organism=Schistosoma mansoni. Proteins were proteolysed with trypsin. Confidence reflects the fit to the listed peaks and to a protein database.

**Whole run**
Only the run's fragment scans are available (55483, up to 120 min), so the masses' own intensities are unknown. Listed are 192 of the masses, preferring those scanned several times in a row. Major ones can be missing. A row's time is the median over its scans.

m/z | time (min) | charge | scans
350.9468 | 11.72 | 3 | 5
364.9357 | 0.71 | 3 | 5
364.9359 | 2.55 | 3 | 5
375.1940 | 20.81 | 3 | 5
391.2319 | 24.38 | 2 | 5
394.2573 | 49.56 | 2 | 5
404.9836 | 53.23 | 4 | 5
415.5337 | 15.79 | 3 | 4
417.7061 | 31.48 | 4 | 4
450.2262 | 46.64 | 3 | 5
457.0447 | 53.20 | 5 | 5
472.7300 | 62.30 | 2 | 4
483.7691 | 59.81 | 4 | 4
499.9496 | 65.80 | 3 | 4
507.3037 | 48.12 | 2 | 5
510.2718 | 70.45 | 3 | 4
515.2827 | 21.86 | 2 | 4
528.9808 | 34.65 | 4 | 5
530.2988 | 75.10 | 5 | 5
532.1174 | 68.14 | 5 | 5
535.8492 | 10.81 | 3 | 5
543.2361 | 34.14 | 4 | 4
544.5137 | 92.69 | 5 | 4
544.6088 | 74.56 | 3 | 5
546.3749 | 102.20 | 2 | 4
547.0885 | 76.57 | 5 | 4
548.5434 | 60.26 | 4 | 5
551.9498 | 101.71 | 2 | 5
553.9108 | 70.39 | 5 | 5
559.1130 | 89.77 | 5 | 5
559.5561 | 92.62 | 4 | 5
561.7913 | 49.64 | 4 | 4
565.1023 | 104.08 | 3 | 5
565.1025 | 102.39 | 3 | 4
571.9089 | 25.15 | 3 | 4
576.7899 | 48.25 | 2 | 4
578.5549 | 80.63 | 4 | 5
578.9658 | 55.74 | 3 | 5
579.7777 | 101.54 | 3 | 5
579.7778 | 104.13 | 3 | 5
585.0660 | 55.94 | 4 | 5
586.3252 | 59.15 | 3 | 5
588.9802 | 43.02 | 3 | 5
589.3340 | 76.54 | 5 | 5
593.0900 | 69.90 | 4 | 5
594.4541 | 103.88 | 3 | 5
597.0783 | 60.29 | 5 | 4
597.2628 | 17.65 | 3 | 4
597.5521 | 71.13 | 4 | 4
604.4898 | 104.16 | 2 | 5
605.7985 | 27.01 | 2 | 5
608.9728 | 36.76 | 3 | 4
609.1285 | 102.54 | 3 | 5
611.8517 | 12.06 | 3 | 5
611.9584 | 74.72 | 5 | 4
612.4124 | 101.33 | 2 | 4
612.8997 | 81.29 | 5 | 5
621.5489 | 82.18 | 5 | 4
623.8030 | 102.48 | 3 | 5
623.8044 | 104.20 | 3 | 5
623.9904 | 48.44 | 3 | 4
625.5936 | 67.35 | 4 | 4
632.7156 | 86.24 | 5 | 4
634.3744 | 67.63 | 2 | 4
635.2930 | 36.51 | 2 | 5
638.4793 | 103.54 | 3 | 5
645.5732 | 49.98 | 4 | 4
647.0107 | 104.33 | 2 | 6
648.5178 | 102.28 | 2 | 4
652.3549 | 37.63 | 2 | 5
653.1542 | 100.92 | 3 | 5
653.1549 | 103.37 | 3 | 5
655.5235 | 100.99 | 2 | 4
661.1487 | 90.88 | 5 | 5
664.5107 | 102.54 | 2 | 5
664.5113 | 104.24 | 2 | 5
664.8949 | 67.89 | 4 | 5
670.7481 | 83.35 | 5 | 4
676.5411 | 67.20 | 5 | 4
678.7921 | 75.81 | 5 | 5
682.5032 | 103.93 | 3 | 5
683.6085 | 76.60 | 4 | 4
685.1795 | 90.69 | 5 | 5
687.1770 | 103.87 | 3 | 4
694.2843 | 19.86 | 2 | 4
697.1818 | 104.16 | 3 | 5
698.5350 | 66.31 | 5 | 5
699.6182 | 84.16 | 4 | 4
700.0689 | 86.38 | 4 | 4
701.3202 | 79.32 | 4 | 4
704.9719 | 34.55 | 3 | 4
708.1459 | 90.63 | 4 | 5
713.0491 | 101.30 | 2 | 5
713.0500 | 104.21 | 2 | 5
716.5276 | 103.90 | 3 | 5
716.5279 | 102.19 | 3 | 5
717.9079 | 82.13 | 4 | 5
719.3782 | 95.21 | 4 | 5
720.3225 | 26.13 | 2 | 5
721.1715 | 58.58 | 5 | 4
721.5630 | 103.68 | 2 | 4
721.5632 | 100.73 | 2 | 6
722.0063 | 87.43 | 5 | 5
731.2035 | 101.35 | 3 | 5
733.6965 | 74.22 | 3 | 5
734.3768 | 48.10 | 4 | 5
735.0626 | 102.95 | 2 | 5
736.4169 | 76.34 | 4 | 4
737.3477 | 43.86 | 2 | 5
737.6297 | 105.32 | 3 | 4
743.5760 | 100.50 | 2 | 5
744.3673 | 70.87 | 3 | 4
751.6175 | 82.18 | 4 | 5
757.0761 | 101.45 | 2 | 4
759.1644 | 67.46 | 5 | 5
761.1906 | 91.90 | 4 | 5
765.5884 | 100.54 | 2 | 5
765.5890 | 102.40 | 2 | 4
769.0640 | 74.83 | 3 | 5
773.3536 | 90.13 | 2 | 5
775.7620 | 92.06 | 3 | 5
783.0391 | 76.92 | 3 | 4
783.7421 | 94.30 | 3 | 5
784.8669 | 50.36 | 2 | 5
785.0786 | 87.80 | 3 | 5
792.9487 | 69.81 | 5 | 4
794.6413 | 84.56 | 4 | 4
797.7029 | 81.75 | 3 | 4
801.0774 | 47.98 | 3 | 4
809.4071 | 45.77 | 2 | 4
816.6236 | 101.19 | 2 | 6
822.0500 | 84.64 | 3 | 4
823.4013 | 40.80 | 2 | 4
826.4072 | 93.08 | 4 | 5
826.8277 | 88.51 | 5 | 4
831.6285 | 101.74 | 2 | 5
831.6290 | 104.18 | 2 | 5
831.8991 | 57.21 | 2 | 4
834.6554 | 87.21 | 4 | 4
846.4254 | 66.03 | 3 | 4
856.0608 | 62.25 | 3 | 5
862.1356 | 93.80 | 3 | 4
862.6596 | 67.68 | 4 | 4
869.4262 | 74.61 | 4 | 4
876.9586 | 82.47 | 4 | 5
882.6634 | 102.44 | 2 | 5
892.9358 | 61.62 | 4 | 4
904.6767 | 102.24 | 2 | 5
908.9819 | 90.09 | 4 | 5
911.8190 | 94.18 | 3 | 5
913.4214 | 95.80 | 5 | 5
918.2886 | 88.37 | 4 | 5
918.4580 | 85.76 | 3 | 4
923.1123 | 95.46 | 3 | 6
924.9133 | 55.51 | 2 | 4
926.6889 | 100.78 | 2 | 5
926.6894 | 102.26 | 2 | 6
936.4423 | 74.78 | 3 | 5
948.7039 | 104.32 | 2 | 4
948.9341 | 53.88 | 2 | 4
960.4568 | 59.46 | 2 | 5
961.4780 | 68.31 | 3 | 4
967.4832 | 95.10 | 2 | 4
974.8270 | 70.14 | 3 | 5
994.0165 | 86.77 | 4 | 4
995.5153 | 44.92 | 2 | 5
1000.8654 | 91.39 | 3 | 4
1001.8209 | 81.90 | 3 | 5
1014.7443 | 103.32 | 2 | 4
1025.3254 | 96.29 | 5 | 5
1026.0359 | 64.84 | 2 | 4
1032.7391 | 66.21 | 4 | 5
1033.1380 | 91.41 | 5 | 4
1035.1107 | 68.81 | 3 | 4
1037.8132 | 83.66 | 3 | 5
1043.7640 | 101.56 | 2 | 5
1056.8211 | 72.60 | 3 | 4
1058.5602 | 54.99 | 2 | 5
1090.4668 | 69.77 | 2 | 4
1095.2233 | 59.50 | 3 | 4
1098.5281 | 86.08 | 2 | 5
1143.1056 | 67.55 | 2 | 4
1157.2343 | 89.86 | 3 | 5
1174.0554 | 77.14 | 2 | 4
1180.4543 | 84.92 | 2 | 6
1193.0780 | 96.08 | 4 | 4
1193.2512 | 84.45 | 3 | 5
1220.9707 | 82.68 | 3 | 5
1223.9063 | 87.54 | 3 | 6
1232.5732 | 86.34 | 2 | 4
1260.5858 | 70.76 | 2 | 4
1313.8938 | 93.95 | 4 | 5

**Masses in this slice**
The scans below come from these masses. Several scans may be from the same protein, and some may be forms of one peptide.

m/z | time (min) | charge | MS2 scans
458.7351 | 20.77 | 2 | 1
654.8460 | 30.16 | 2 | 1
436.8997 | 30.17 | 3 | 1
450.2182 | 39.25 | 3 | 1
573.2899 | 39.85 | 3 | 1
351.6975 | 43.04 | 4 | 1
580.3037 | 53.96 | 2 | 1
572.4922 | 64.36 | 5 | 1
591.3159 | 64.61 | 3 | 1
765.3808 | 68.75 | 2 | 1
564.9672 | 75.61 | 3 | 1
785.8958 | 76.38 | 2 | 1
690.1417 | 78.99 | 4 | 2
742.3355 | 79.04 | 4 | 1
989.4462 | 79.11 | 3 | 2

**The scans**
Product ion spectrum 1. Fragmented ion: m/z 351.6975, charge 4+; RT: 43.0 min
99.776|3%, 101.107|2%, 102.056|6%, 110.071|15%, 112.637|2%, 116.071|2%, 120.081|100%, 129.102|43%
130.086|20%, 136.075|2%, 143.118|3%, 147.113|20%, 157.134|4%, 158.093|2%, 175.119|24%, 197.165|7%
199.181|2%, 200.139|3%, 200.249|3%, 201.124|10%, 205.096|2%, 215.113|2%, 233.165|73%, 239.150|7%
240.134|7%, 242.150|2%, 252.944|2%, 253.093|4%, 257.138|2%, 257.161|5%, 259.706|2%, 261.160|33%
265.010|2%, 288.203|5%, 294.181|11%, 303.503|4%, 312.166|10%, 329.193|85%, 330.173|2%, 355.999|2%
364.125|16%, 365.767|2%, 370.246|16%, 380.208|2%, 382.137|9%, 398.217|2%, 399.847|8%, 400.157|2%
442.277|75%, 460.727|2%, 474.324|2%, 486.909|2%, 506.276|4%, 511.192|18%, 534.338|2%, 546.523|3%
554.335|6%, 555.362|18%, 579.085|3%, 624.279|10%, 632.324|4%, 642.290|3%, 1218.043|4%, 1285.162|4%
Fragment ions: [(147.113, "y1 +K"), (294.181, "y2 +F"), (554.335, "y4 +FL"), (257.161, "b2 +KQ"), (370.246, "b3 +L"), (129.102, "y1-H2O"), (130.086, "y1-NH3"), (239.150, "b2-H2O"), (240.134, "b2-NH3"), (120.081, "b2-H2O++"), (101.107, "a1"), (364.125, "int(EDH-H2O)"), (382.137, "int(EDH)"), (398.217, "int(HFL)"), (102.056, "E immonium"), (110.071, "H immonium")]
Call: KQLVEDHFLFK
ID confidence: 0.99
Source protein: Taurocyamine kinase (Smp_194770, P16641)

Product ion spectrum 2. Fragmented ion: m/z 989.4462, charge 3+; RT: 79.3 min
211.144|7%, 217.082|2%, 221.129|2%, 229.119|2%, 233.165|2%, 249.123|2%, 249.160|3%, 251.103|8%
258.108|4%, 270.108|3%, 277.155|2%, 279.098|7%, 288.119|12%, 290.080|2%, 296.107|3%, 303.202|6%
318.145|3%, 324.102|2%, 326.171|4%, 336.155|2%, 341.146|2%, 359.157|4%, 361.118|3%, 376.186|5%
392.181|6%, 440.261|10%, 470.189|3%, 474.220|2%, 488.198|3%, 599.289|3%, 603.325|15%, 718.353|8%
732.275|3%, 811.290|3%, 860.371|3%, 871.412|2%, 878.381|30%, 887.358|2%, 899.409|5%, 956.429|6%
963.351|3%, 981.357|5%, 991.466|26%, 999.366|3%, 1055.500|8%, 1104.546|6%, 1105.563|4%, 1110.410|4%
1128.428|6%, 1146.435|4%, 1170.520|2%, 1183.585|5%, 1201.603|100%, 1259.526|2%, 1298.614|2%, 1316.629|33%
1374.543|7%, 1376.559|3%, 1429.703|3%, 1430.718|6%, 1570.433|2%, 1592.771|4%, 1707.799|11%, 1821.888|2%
Fragment ions: [(303.202, "y3 +GVK"), (440.261, "y4 +H"), (603.325, "y5 +Y"), (718.353, "y6 +D"), (878.381, "y7 +C[Carbamidomethyl]"), (991.466, "y8 +I"), (1104.546, "y9 +L"), (1201.603, "y10 +P"), (1316.629, "y11 +D"), (1429.703, "y12 +L"), (1592.771, "y13 +Y"), (1707.799, "y14 +D"), (288.119, "b3 +TGE"), (359.157, "b4 +A"), (488.198, "b5 +E"), (811.290, "b7 +C[Carbamidomethyl]Y"), (999.366, "b9 +ST"), (1146.435, "b10 +F"), (1259.526, "b11 +I"), (1374.543, "b12 +D"), (860.371, "y7-H2O"), (1183.585, "y10-H2O"), (1298.614, "y11-H2O"), (270.108, "b3-H2O"), (341.146, "b4-H2O"), (470.189, "b5-H2O"), (981.357, "b9-H2O"), (1128.428, "b10-H2O"), (211.144, "int(PL)"), (221.129, "int(TF-CO)"), (229.119, "int(ID)"), (249.123, "int(TF)"), (249.160, "int(YL-CO)"), (251.103, "int(YS)"), (258.108, "int(GEA)"), (277.155, "int(YL)"), (279.098, "int(DY)"), (290.080, "int(EC[Carbamidomethyl])"), (296.107, "int(C[Carbamidomethyl]Y-CO)"), (318.145, "int(STF-H2O)"), (324.102, "int(C[Carbamidomethyl]Y)"), (326.171, "int(LDP)"), (336.155, "int(STF)"), (361.118, "int(AEC[Carbamidomethyl])"), (376.186, "int(FID)"), (392.181, "int(IDY)"), (599.289, "int(PLIC[Carbamidomethyl]D)")]
Call: TGEAEC[Carbamidomethyl]YSTFIDYLDPLIC[Carbamidomethyl]DYHGVK
ID confidence: 0.99
Source protein: Taurocyamine kinase (Smp_194770, P16641)

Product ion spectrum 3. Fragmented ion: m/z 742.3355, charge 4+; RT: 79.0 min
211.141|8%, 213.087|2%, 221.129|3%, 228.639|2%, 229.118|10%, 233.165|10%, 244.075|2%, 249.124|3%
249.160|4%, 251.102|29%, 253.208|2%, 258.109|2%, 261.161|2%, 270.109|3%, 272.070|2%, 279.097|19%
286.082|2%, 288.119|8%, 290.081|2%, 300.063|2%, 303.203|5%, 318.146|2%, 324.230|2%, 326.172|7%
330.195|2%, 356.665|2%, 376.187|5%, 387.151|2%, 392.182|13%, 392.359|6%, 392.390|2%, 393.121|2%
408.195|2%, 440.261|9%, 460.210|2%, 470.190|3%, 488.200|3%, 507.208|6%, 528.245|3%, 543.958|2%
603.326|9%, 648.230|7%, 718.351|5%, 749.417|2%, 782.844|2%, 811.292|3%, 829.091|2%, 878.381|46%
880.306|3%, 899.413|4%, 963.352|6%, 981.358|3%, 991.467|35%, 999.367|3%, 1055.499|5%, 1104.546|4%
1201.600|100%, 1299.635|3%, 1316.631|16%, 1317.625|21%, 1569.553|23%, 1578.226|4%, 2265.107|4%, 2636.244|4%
Same neutral mass as scan 2, in a different charge state and at about the same time. The peaks in common include scan 2's y4, y5, y6, y7, y8, y9, y10 and y11.
Fragment ions: [(303.203, "y3 +GVK"), (440.261, "y4 +H"), (603.326, "y5 +Y"), (718.351, "y6 +D"), (878.381, "y7 +C[Carbamidomethyl]"), (991.467, "y8 +I"), (1104.546, "y9 +L"), (1201.600, "y10 +P"), (1316.631, "y11 +D"), (288.119, "b3 +TGE"), (488.200, "b5 +AE"), (648.230, "b6 +C[Carbamidomethyl]"), (811.292, "b7 +Y"), (999.367, "b9 +ST"), (270.109, "b3-H2O"), (470.190, "b5-H2O"), (880.306, "b8-H2O"), (981.358, "b9-H2O"), (213.087, "int(DP)"), (221.129, "int(TF-CO)"), (229.118, "int(ID)"), (233.165, "int(FI-CO)"), (249.124, "int(TF)"), (251.102, "int(YS)"), (258.109, "int(GEA)"), (261.161, "int(FI)"), (272.070, "int(EC[Carbamidomethyl]-H2O)"), (279.097, "int(DY)"), (290.081, "int(EC[Carbamidomethyl])"), (324.230, "int(PLI)"), (326.172, "int(LDP)"), (376.187, "int(FID)"), (387.151, "int(GEAE)"), (392.182, "int(IDY)"), (507.208, "int(DYLD)"), (1317.625, "y11 isotope")]
Call: TGEAEC[Carbamidomethyl]YSTFIDYLDPLIC[Carbamidomethyl]DYHGVK
ID confidence: 0.99
Source protein: Taurocyamine kinase (Smp_194770, P16641)

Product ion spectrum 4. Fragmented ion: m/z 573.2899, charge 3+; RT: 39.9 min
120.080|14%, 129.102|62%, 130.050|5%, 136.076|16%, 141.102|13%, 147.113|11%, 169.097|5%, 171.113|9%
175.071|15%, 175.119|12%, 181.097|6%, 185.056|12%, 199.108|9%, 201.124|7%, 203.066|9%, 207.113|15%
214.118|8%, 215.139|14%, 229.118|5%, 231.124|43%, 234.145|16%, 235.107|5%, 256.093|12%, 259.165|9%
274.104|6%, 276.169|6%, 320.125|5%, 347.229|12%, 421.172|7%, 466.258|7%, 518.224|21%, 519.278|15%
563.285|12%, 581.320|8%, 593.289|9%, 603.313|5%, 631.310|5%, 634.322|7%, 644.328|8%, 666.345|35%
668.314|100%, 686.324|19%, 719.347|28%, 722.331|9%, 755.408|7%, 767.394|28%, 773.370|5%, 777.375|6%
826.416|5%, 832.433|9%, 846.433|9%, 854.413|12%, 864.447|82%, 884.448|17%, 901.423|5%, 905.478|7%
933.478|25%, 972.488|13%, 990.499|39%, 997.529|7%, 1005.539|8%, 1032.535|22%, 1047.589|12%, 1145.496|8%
Fragment ions: [(147.113, "y1 +K"), (234.145, "y2 +S"), (347.229, "y3 +L"), (519.278, "y5 +GD"), (666.345, "y6 +F"), (767.394, "y7 +T"), (864.447, "y8 +P"), (1032.535, "y10 +PA"), (203.066, "b2 +DS"), (274.104, "b3 +A"), (421.172, "b4 +F"), (686.324, "b6 +KH"), (854.413, "b8 +PA"), (129.102, "y1-H2O"), (846.433, "y8-H2O"), (185.056, "b2-H2O"), (256.093, "b3-H2O"), (668.314, "b6-H2O"), (777.375, "b15-H2O++"), (175.071, "a2"), (826.416, "a8"), (141.102, "int(PA-CO)"), (169.097, "int(PA)"), (171.113, "int(PT-CO)"), (181.097, "int(PT-H2O)"), (199.108, "int(PT)"), (201.124, "int(LS)"), (229.118, "int(DL)"), (320.125, "int(FGD)"), (518.224, "int(PTFGD)"), (631.310, "int(PTFGDL)"), (120.080, "F immonium")]
Call: DSAFKHPAPTFGDLSK
ID confidence: 0.99
Source protein: Taurocyamine kinase (Smp_194770, P16641)
Apparently also in the isolation window: IRQLEDELESTETR (3+), giving y1 175.119, y2 276.169, y5 593.289, y6 722.331, b6 755.408, b7 884.448, b8 997.529

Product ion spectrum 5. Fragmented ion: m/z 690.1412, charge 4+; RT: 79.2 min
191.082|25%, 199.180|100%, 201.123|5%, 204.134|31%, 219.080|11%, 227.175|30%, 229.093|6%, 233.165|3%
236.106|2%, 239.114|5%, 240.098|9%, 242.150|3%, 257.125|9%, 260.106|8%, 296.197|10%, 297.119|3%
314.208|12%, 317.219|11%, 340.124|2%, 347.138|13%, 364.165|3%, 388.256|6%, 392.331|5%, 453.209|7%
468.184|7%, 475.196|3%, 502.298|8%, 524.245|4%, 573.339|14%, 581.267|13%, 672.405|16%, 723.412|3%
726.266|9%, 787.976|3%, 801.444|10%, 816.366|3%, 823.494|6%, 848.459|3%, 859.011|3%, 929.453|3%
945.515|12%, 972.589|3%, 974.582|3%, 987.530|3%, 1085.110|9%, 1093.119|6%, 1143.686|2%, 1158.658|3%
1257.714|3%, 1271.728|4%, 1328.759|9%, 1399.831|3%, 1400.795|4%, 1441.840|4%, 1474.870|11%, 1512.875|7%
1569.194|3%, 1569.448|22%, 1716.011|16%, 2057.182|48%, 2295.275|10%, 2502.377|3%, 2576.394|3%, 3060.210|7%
Fragment ions: [(204.134, "y2 +GK"), (317.219, "y3 +I"), (388.256, "y4 +A"), (502.298, "y5 +N"), (672.405, "y7 +GI"), (801.444, "y8 +E"), (1474.870, "y13"), (1716.011, "y16 +AAV"), (2057.182, "y20"), (1093.119, "y21++ +Q"), (227.175, "b2 +II"), (314.208, "b3 +S"), (929.453, "b9"), (2295.275, "y22-H2O"), (296.197, "b3-H2O"), (199.180, "a2"), (201.123, "int(IS)"), (219.080, "int(SM)"), (229.093, "int(GGN)"), (242.150, "int(AAV)"), (257.125, "int(QQ)"), (260.106, "int(MQ)"), (347.138, "int(SMQ)"), (475.196, "int(SMQQ)")]
Call: IISMQQGGNLAAVYKRLIEGINAIGK
ID confidence: 0.99
Source protein: Taurocyamine kinase (Smp_194770, P16641)

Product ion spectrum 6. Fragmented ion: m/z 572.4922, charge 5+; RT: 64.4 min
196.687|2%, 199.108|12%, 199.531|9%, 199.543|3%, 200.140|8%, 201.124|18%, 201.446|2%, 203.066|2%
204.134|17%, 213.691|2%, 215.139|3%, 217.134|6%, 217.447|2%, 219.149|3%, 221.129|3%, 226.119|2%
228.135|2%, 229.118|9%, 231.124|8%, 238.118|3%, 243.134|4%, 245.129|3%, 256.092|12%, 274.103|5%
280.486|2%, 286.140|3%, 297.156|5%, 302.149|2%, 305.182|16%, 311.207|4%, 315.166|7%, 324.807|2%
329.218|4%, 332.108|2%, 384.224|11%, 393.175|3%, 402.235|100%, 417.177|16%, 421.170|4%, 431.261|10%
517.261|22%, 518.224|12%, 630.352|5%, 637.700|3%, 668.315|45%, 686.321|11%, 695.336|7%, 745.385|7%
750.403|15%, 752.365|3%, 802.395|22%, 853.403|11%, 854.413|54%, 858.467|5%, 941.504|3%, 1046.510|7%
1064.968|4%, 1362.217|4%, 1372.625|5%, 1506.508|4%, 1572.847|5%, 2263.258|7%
Relative to scan 4, the neutral mass is about 1140.58 Da heavier. Recurring here: scan 4's b2, b3, b4, b6 and b8.
Fragment ions: [(204.134, "y2 +GK"), (305.182, "y3 +T"), (402.235, "y4 +P"), (517.261, "y5 +D"), (630.352, "y6 +L"), (802.395, "y8 +GD"), (1046.510, "y10 +PF"), (203.066, "b2 +DS"), (274.103, "b3 +A"), (421.170, "b4 +F"), (686.321, "b6 +KH"), (854.413, "b8 +PA"), (384.224, "y4-H2O"), (256.092, "b3-H2O"), (668.315, "b6-H2O"), (393.175, "a4"), (199.108, "int(PT)"), (201.124, "int(LS)"), (217.134, "int(PF-CO)"), (229.118, "int(DL)"), (245.129, "int(PF)"), (286.140, "int(GDL)"), (302.149, "int(PFG)"), (311.207, "int(LSK-H2O)"), (329.218, "int(LSK)"), (417.177, "int(PFGD)"), (518.224, "int(PTFGD)")]
Call: DSAFKHPAPTFGDLSKLPFGDLDPTGK
ID confidence: 0.99
Source protein: Taurocyamine kinase (Smp_194770, P16641)

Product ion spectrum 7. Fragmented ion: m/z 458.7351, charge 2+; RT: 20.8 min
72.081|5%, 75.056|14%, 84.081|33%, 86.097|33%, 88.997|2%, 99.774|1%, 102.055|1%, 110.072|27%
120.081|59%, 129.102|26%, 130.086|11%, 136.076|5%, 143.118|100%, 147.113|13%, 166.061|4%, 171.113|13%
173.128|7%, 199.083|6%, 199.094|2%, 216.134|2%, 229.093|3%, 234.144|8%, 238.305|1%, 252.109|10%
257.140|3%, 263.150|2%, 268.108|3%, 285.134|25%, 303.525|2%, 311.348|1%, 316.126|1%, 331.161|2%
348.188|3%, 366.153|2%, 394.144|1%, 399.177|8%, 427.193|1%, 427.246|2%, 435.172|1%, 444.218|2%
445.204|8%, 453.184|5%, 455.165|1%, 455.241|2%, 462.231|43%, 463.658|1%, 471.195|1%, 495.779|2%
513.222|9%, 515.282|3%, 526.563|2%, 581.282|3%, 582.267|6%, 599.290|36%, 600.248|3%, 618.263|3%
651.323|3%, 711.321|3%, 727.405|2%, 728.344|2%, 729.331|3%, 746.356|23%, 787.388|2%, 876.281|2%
Fragment ions: [(147.113, "y1 +K"), (234.144, "y2 +S"), (348.188, "y3 +N"), (462.231, "y4 +N"), (599.290, "y5 +H"), (746.356, "y6 +F"), (171.113, "b2 +GI"), (455.241, "b4 +FH"), (129.102, "y1-H2O"), (130.086, "y1-NH3"), (216.134, "y2-H2O"), (331.161, "y3-NH3"), (444.218, "y4-H2O"), (445.204, "y4-NH3"), (581.282, "y5-H2O"), (582.267, "y5-NH3"), (728.344, "y6-H2O"), (729.331, "y6-NH3"), (143.118, "a2"), (427.246, "a4"), (229.093, "int(NN)"), (252.109, "int(HN)"), (257.140, "int(FH-CO)"), (285.134, "int(FH)"), (316.126, "int(NNS)"), (366.153, "int(HNN)"), (399.177, "int(FHN)"), (453.184, "int(HNNS)"), (513.222, "int(FHNN)"), (84.081, "K-NH3 immonium"), (86.097, "L/I immonium"), (110.072, "H immonium"), (120.081, "F immonium")]
Call: GIFHNNSK
ID confidence: 0.99
Source protein: Taurocyamine kinase (Smp_194770, P16641)

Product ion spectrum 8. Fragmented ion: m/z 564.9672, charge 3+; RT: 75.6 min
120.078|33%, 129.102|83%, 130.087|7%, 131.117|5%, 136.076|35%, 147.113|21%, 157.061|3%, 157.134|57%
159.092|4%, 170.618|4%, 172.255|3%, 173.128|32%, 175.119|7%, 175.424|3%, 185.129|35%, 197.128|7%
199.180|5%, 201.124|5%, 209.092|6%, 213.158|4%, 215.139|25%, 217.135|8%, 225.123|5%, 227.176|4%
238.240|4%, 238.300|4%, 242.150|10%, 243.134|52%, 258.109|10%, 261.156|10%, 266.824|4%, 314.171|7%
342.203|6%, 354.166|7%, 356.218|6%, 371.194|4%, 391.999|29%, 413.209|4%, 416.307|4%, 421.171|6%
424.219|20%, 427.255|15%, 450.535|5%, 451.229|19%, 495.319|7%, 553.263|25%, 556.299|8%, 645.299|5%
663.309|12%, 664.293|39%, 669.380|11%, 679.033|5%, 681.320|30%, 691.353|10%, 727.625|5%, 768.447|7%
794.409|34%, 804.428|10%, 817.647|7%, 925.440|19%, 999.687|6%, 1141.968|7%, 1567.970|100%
Fragment ions: [(147.113, "y1 +K"), (261.156, "y2 +N"), (424.219, "y3 +Y"), (553.263, "y4 +E"), (681.320, "y5 +Q"), (794.409, "y6 +L"), (925.440, "y7 +M"), (185.129, "b2 +AL"), (427.255, "b4 +LE"), (669.380, "b6 +LE"), (768.447, "b7 +V"), (129.102, "y1-H2O"), (130.087, "y1-NH3"), (663.309, "y5-H2O"), (664.293, "y5-NH3"), (157.134, "a2"), (342.203, "int(LEV)"), (356.218, "int(LLE)"), (371.194, "int(LQE)"), (421.171, "int(QEY)"), (136.076, "Y immonium")]
Call: ALLELEVMLQEYNK
ID confidence: 0.99
Source protein: Taurocyamine kinase (Smp_194770, P16641)

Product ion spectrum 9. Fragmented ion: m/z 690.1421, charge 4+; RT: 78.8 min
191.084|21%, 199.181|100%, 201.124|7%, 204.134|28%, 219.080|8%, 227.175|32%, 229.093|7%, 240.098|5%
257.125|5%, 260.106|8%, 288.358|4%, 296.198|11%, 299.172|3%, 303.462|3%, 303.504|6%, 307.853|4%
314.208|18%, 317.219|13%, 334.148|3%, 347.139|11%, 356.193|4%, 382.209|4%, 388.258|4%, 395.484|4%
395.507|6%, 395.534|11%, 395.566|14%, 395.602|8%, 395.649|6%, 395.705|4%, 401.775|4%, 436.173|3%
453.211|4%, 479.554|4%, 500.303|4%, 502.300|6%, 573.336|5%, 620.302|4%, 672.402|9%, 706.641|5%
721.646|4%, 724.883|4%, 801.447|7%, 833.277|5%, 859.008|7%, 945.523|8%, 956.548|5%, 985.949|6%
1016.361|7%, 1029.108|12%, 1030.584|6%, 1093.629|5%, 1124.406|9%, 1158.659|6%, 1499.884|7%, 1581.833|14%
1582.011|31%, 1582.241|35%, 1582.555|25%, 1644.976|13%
Same precursor as scan 5 and at about the same time. The peaks in common include that scan's b2, b3, y2, y3, y4, y5, y7 and y8.
Fragment ions: [(204.134, "y2 +GK"), (317.219, "y3 +I"), (388.258, "y4 +A"), (502.300, "y5 +N"), (672.402, "y7 +GI"), (801.447, "y8 +E"), (1644.976, "y15"), (1029.108, "y20++"), (227.175, "b2 +II"), (314.208, "b3 +S"), (296.198, "b3-H2O"), (199.181, "a2"), (191.084, "int(SM-CO)"), (201.124, "int(IS)"), (219.080, "int(SM)"), (229.093, "int(GGN)"), (257.125, "int(QQ)"), (260.106, "int(MQ)"), (299.172, "int(NLA)"), (347.139, "int(SMQ)"), (356.193, "int(GNLA)")]
Call: IISMQQGGNLAAVYKRLIEGINAIGK
ID confidence: 0.90
Source protein: Taurocyamine kinase (Smp_194770, P16641)

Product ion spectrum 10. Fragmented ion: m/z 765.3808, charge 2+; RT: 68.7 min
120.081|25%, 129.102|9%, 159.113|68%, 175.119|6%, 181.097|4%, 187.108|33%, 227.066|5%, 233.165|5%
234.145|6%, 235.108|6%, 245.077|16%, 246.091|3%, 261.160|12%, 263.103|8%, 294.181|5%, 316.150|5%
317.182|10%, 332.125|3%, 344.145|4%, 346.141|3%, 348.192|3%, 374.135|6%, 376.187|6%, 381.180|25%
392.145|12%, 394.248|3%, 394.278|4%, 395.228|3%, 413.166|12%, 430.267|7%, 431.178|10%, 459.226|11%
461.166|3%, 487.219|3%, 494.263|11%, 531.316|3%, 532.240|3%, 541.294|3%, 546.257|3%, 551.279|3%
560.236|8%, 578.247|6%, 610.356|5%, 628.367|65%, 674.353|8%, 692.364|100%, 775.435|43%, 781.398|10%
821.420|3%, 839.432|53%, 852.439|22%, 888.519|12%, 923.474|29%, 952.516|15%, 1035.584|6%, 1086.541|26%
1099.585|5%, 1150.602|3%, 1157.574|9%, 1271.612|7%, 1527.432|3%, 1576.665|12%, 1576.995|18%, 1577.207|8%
Fragment ions: [(234.145, "y2 +SK"), (381.180, "y3 +M[Oxidation]"), (494.263, "y4 +I"), (692.364, "y6 +PT"), (839.432, "y7 +F"), (952.516, "y8 +L"), (1099.585, "y9 +F"), (187.108, "b2 +SV"), (316.150, "b3 +E"), (431.178, "b4 +D"), (578.247, "b5 +F"), (129.102, "y1-H2O"), (317.182, "y3-CH4SO"), (430.267, "y4-CH4SO"), (531.316, "y5-CH4SO"), (628.367, "y6-CH4SO"), (674.353, "y6-H2O"), (775.435, "y7-CH4SO"), (821.420, "y7-H2O"), (888.519, "y8-CH4SO"), (1035.584, "y9-CH4SO"), (541.294, "y9-H2O++"), (413.166, "b4-H2O"), (560.236, "b5-H2O"), (159.113, "a2"), (227.066, "int(ED-H2O)"), (233.165, "int(FL-CO)"), (235.108, "int(DF-CO)"), (245.077, "int(ED)"), (261.160, "int(FL)"), (263.103, "int(DF)"), (344.145, "int(VED)"), (374.135, "int(EDF-H2O)"), (376.187, "int(DFL)"), (392.145, "int(EDF)"), (459.226, "int(PTIM[Oxidation])"), (546.257, "int(PTIM[Oxidation]S)"), (120.081, "F immonium")]
Call: SVEDFLFPTIM[Oxidation]SK
ID confidence: 0.99
Source protein: Taurocyamine kinase (Smp_194770, P16641)
Apparently also in the isolation window: GAMNAYAAFLQSMR (2+), giving y1 175.119, y6 781.398, y7 852.439, y8 923.474, y9 1086.541, y10 1157.574, y11 1271.612

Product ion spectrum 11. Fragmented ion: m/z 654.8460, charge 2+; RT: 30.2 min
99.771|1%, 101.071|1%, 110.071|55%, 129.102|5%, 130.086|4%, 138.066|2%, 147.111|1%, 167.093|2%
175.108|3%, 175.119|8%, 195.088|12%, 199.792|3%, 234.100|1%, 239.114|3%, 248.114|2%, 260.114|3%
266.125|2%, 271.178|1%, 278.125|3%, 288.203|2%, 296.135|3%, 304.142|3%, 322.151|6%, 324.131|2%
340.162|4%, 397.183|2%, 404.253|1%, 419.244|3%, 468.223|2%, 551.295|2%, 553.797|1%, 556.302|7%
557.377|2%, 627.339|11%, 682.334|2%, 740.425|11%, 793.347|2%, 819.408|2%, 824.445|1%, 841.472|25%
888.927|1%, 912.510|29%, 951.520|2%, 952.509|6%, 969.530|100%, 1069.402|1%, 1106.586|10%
Fragment ions: [(175.119, "y1 +R"), (288.203, "y2 +I"), (419.244, "y3 +M"), (556.302, "y4 +H"), (627.339, "y5 +A"), (740.425, "y6 +L"), (841.472, "y7 +T"), (912.510, "y8 +A"), (969.530, "y9 +G"), (1106.586, "y10 +H"), (553.797, "y10++"), (340.162, "b3 +TTH"), (397.183, "b4 +G"), (468.223, "b5 +A"), (271.178, "y2-NH3"), (824.445, "y7-NH3"), (951.520, "y9-H2O"), (952.509, "y9-NH3"), (322.151, "b3-H2O"), (175.108, "a2"), (167.093, "int(HG-CO)"), (195.088, "int(HG)"), (239.114, "int(TH)"), (266.125, "int(HGA)"), (278.125, "int(THG-H2O)"), (296.135, "int(THG)"), (110.071, "H immonium")]
Call: TTHGATLAHMIR
ID confidence: 0.99
Source protein: Taurocyamine kinase (Smp_194770, P16641)

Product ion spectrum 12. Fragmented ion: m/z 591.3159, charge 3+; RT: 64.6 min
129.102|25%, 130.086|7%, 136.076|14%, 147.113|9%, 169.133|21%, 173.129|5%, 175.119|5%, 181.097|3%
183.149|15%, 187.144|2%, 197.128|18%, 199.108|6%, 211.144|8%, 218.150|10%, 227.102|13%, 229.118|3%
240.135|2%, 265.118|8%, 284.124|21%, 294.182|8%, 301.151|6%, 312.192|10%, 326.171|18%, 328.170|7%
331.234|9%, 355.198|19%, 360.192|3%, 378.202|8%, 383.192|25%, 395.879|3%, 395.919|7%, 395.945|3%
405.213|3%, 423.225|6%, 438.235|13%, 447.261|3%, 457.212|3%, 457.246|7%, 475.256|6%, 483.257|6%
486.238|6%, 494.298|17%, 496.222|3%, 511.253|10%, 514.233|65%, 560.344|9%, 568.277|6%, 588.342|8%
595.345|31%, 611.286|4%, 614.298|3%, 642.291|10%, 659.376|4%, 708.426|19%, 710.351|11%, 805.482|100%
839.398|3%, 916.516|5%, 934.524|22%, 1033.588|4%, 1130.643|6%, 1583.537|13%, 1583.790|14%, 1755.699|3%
Fragment ions: [(147.113, "y1 +K"), (218.150, "y2 +A"), (331.234, "y3 +L"), (494.298, "y4 +Y"), (595.345, "y5 +T"), (708.426, "y6 +L"), (805.482, "y7 +P"), (934.524, "y8 +E"), (1033.588, "y9 +V"), (1130.643, "y10 +P"), (511.253, "b6"), (642.291, "b7 +M"), (129.102, "y1-H2O"), (130.086, "y1-NH3"), (916.516, "y8-H2O"), (483.257, "a6"), (614.298, "a7"), (284.124, "int(PEG)"), (294.182, "int(PLT-H2O)"), (312.192, "int(PLT)"), (326.171, "int(PVE)"), (328.170, "int(VMP)"), (360.192, "int(LTY-H2O)"), (378.202, "int(LTY)"), (383.192, "int(PEGV)"), (423.225, "int(PVEP)"), (457.212, "int(MPVE)"), (475.256, "int(PLTY)"), (514.233, "int(PEGVM)"), (588.342, "int(PLTYL)"), (611.286, "int(PEGVMP)"), (659.376, "int(PLTYLA)"), (136.076, "Y immonium")]
Call: GAPEGVMPVEPLTYLAK
ID confidence: 0.99
Source protein: Taurocyamine kinase (Smp_194770, P16641)

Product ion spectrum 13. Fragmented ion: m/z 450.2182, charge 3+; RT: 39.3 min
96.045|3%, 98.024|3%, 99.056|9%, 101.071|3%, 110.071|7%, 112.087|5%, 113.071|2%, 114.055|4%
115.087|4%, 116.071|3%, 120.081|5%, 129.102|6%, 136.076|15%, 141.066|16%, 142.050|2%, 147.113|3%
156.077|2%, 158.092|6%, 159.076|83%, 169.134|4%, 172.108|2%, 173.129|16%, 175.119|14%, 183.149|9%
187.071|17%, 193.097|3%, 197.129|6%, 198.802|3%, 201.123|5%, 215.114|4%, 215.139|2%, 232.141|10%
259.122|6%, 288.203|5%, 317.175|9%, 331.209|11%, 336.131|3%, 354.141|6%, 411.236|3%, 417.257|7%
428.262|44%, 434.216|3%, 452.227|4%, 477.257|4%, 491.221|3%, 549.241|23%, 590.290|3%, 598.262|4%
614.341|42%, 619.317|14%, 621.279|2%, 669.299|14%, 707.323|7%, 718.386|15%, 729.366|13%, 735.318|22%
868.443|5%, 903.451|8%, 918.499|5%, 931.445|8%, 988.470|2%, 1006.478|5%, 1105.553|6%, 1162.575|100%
Fragment ions: [(175.119, "y1 +R"), (232.141, "y2 +G"), (331.209, "y3 +V"), (428.262, "y4 +P"), (614.341, "y5 +W"), (729.366, "y6 +D"), (1105.553, "y9 +GYR"), (1162.575, "y10 +G"), (187.071, "b2 +DA"), (158.092, "y1-NH3"), (215.114, "y2-NH3"), (411.236, "y4-NH3"), (868.443, "y7-NH3"), (159.076, "a2"), (169.134, "int(PV-CO)"), (197.129, "int(PV)"), (434.216, "int(GGYR)"), (621.279, "int(YRDW)"), (112.087, "R-NH3 immonium"), (136.076, "Y immonium")]
Call: DAGGYRDWPVGR
ID confidence: 0.99
Source protein: Taurocyamine kinase (Smp_194770, P16641)

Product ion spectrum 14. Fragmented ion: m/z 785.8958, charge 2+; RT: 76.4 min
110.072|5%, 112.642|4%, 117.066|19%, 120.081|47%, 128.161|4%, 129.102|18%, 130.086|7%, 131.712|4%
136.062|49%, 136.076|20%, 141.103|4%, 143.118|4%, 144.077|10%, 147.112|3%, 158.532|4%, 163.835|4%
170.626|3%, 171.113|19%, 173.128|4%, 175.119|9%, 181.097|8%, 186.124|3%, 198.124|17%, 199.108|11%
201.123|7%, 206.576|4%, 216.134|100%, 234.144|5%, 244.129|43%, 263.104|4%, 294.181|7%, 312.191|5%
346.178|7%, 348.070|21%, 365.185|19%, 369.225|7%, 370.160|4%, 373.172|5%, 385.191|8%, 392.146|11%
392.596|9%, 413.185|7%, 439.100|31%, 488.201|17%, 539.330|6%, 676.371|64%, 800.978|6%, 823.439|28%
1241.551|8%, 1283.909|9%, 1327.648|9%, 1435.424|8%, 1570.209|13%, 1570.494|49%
Fragment ions: [(147.112, "y1 +K"), (234.144, "y2 +S"), (365.185, "y3 +M"), (676.371, "y6 +PTI"), (823.439, "y7 +F"), (1327.648, "y11"), (244.129, "b2 +[Carbamidomethyl]-SV"), (373.172, "b3 +E"), (488.201, "b4 +D"), (129.102, "y1-H2O"), (130.086, "y1-NH3"), (117.066, "a1"), (216.134, "a2"), (171.113, "int(PT-CO)"), (181.097, "int(PT-H2O)"), (199.108, "int(PT)"), (263.104, "int(DF)"), (294.181, "int(PTI-H2O)"), (312.191, "int(PTI)"), (346.178, "int(FPT)"), (392.146, "int(EDF)"), (120.081, "F immonium")]
Call: [Carbamidomethyl]-SVEDFLFPTIMSK
ID confidence: 0.70
Source protein: Taurocyamine kinase (Smp_194770, P16641), if the peptide is right

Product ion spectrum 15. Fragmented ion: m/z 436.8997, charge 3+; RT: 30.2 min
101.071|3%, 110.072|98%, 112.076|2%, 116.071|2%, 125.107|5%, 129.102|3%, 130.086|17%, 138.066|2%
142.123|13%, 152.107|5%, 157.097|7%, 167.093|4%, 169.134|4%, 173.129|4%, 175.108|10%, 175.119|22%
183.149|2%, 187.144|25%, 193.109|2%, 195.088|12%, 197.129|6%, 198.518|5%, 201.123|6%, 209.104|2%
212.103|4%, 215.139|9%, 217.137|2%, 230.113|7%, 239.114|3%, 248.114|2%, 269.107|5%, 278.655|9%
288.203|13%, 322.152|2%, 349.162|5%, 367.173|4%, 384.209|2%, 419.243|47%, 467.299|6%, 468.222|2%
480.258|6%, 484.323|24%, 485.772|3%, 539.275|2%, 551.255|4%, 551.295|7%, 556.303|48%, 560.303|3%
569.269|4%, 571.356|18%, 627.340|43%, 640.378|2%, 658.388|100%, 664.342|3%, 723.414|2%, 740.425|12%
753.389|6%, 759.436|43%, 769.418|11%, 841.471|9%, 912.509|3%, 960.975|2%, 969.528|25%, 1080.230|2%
The same neutral mass as scan 11, in a different charge state and at about the same time. The peaks in common include that scan's y2, y3, y4, y5, y6, y7, y8 and y9.
Fragment ions: [(175.119, "y1 +R"), (288.203, "y2 +I"), (419.243, "y3 +M"), (556.303, "y4 +H"), (278.655, "y4++"), (627.340, "y5 +A"), (740.425, "y6 +L"), (841.471, "y7 +T"), (912.509, "y8 +A"), (969.528, "y9 +G"), (468.222, "b5"), (569.269, "b6 +T"), (753.389, "b8 +LA"), (539.275, "y4-NH3"), (322.152, "b3-H2O"), (551.255, "b6-H2O"), (664.342, "b7-H2O"), (175.108, "a2"), (167.093, "int(HG-CO)"), (187.144, "int(TL-CO)"), (195.088, "int(HG)"), (197.129, "int(TL-H2O)"), (209.104, "int(AH)"), (212.103, "int(GAT-H2O)"), (215.139, "int(TL)"), (230.113, "int(GAT)"), (239.114, "int(TH)"), (269.107, "int(HM)"), (367.173, "int(THGA)"), (110.072, "H immonium")]
Call: TTHGATLAHMIR
ID confidence: 0.99
Source protein: Taurocyamine kinase (Smp_194770, P16641)

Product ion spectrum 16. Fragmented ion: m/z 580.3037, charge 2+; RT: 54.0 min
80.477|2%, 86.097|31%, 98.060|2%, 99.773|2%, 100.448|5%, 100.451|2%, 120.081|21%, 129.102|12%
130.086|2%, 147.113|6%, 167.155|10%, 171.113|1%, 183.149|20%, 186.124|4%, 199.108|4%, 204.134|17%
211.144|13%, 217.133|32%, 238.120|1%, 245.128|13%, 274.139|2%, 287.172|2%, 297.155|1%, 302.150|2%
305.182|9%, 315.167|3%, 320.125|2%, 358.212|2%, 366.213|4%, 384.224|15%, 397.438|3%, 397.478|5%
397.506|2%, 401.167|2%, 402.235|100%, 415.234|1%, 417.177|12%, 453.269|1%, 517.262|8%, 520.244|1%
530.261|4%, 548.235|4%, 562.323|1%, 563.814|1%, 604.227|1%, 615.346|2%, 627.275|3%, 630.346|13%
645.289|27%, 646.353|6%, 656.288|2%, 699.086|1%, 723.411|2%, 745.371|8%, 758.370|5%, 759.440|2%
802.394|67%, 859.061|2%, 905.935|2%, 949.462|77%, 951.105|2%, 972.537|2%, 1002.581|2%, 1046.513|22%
Compared with scan 6, this peptide measures about 1698.83 Da lighter. Recurring here: scan 6's y2, y3, y4, y5, y6, y8 and y10.
Fragment ions: [(147.113, "y1 +K"), (204.134, "y2 +G"), (305.182, "y3 +T"), (402.235, "y4 +P"), (517.262, "y5 +D"), (630.346, "y6 +L"), (745.371, "y7 +D"), (802.394, "y8 +G"), (949.462, "y9 +F"), (1046.513, "y10 +P"), (211.144, "b2 +LP"), (358.212, "b3 +F"), (415.234, "b4 +G"), (530.261, "b5 +D"), (758.370, "b7 +LD"), (129.102, "y1-H2O"), (130.086, "y1-NH3"), (186.124, "y2-H2O"), (287.172, "y3-H2O"), (384.224, "y4-H2O"), (183.149, "a2"), (171.113, "int(PT-CO)"), (199.108, "int(PT)"), (217.133, "int(PF-CO)"), (245.128, "int(PF)"), (302.150, "int(PFG)"), (320.125, "int(FGD)"), (401.167, "int(GDLD)"), (417.177, "int(PFGD)"), (645.289, "int(PFGDLD)"), (86.097, "L/I immonium"), (120.081, "F immonium")]
Call: LPFGDLDPTGK
ID confidence: 0.99
Source protein: Taurocyamine kinase (Smp_194770, P16641)

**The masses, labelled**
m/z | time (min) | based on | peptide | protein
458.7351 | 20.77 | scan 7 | GIFHNNSK | Smp_194770
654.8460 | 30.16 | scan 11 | TTHGATLAHMIR | Smp_194770
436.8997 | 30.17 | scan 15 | TTHGATLAHMIR | Smp_194770
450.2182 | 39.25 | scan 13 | DAGGYRDWPVGR | Smp_194770
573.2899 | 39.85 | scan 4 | DSAFKHPAPTFGDLSK | Smp_194770
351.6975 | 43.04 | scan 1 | KQLVEDHFLFK | Smp_194770
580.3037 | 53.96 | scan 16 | LPFGDLDPTGK | Smp_194770
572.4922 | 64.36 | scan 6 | DSAFKHPAPTFGDLSKLPFGDLDPTGK | Smp_194770
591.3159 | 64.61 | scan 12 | GAPEGVMPVEPLTYLAK | Smp_194770
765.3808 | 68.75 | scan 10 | SVEDFLFPTIM[Oxidation]SK | Smp_194770
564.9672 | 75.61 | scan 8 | ALLELEVMLQEYNK | Smp_194770
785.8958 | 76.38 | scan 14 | [Carbamidomethyl]-SVEDFLFPTIMSK (uncertain) | Smp_194770, if the peptide is right
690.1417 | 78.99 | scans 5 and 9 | IISMQQGGNLAAVYKRLIEGINAIGK | Smp_194770
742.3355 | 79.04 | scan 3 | TGEAEC[Carbamidomethyl]YSTFIDYLDPLIC[Carbamidomethyl]DYHGVK | Smp_194770
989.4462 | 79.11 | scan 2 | TGEAEC[Carbamidomethyl]YSTFIDYLDPLIC[Carbamidomethyl]DYHGVK | Smp_194770

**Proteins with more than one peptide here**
- Scans 1, 2, 3, 4, 5, 6, 7, 8, 9, 10, 11, 12, 13, 15 and 16: 12 peptides of Taurocyamine kinase (Smp_194770, P16641). These scans cover residues 374-404, 433-444, 457-508, 520-532, 569-579, 587-606 and 620-645 of its 746 residues. Scan 14 may belong here too.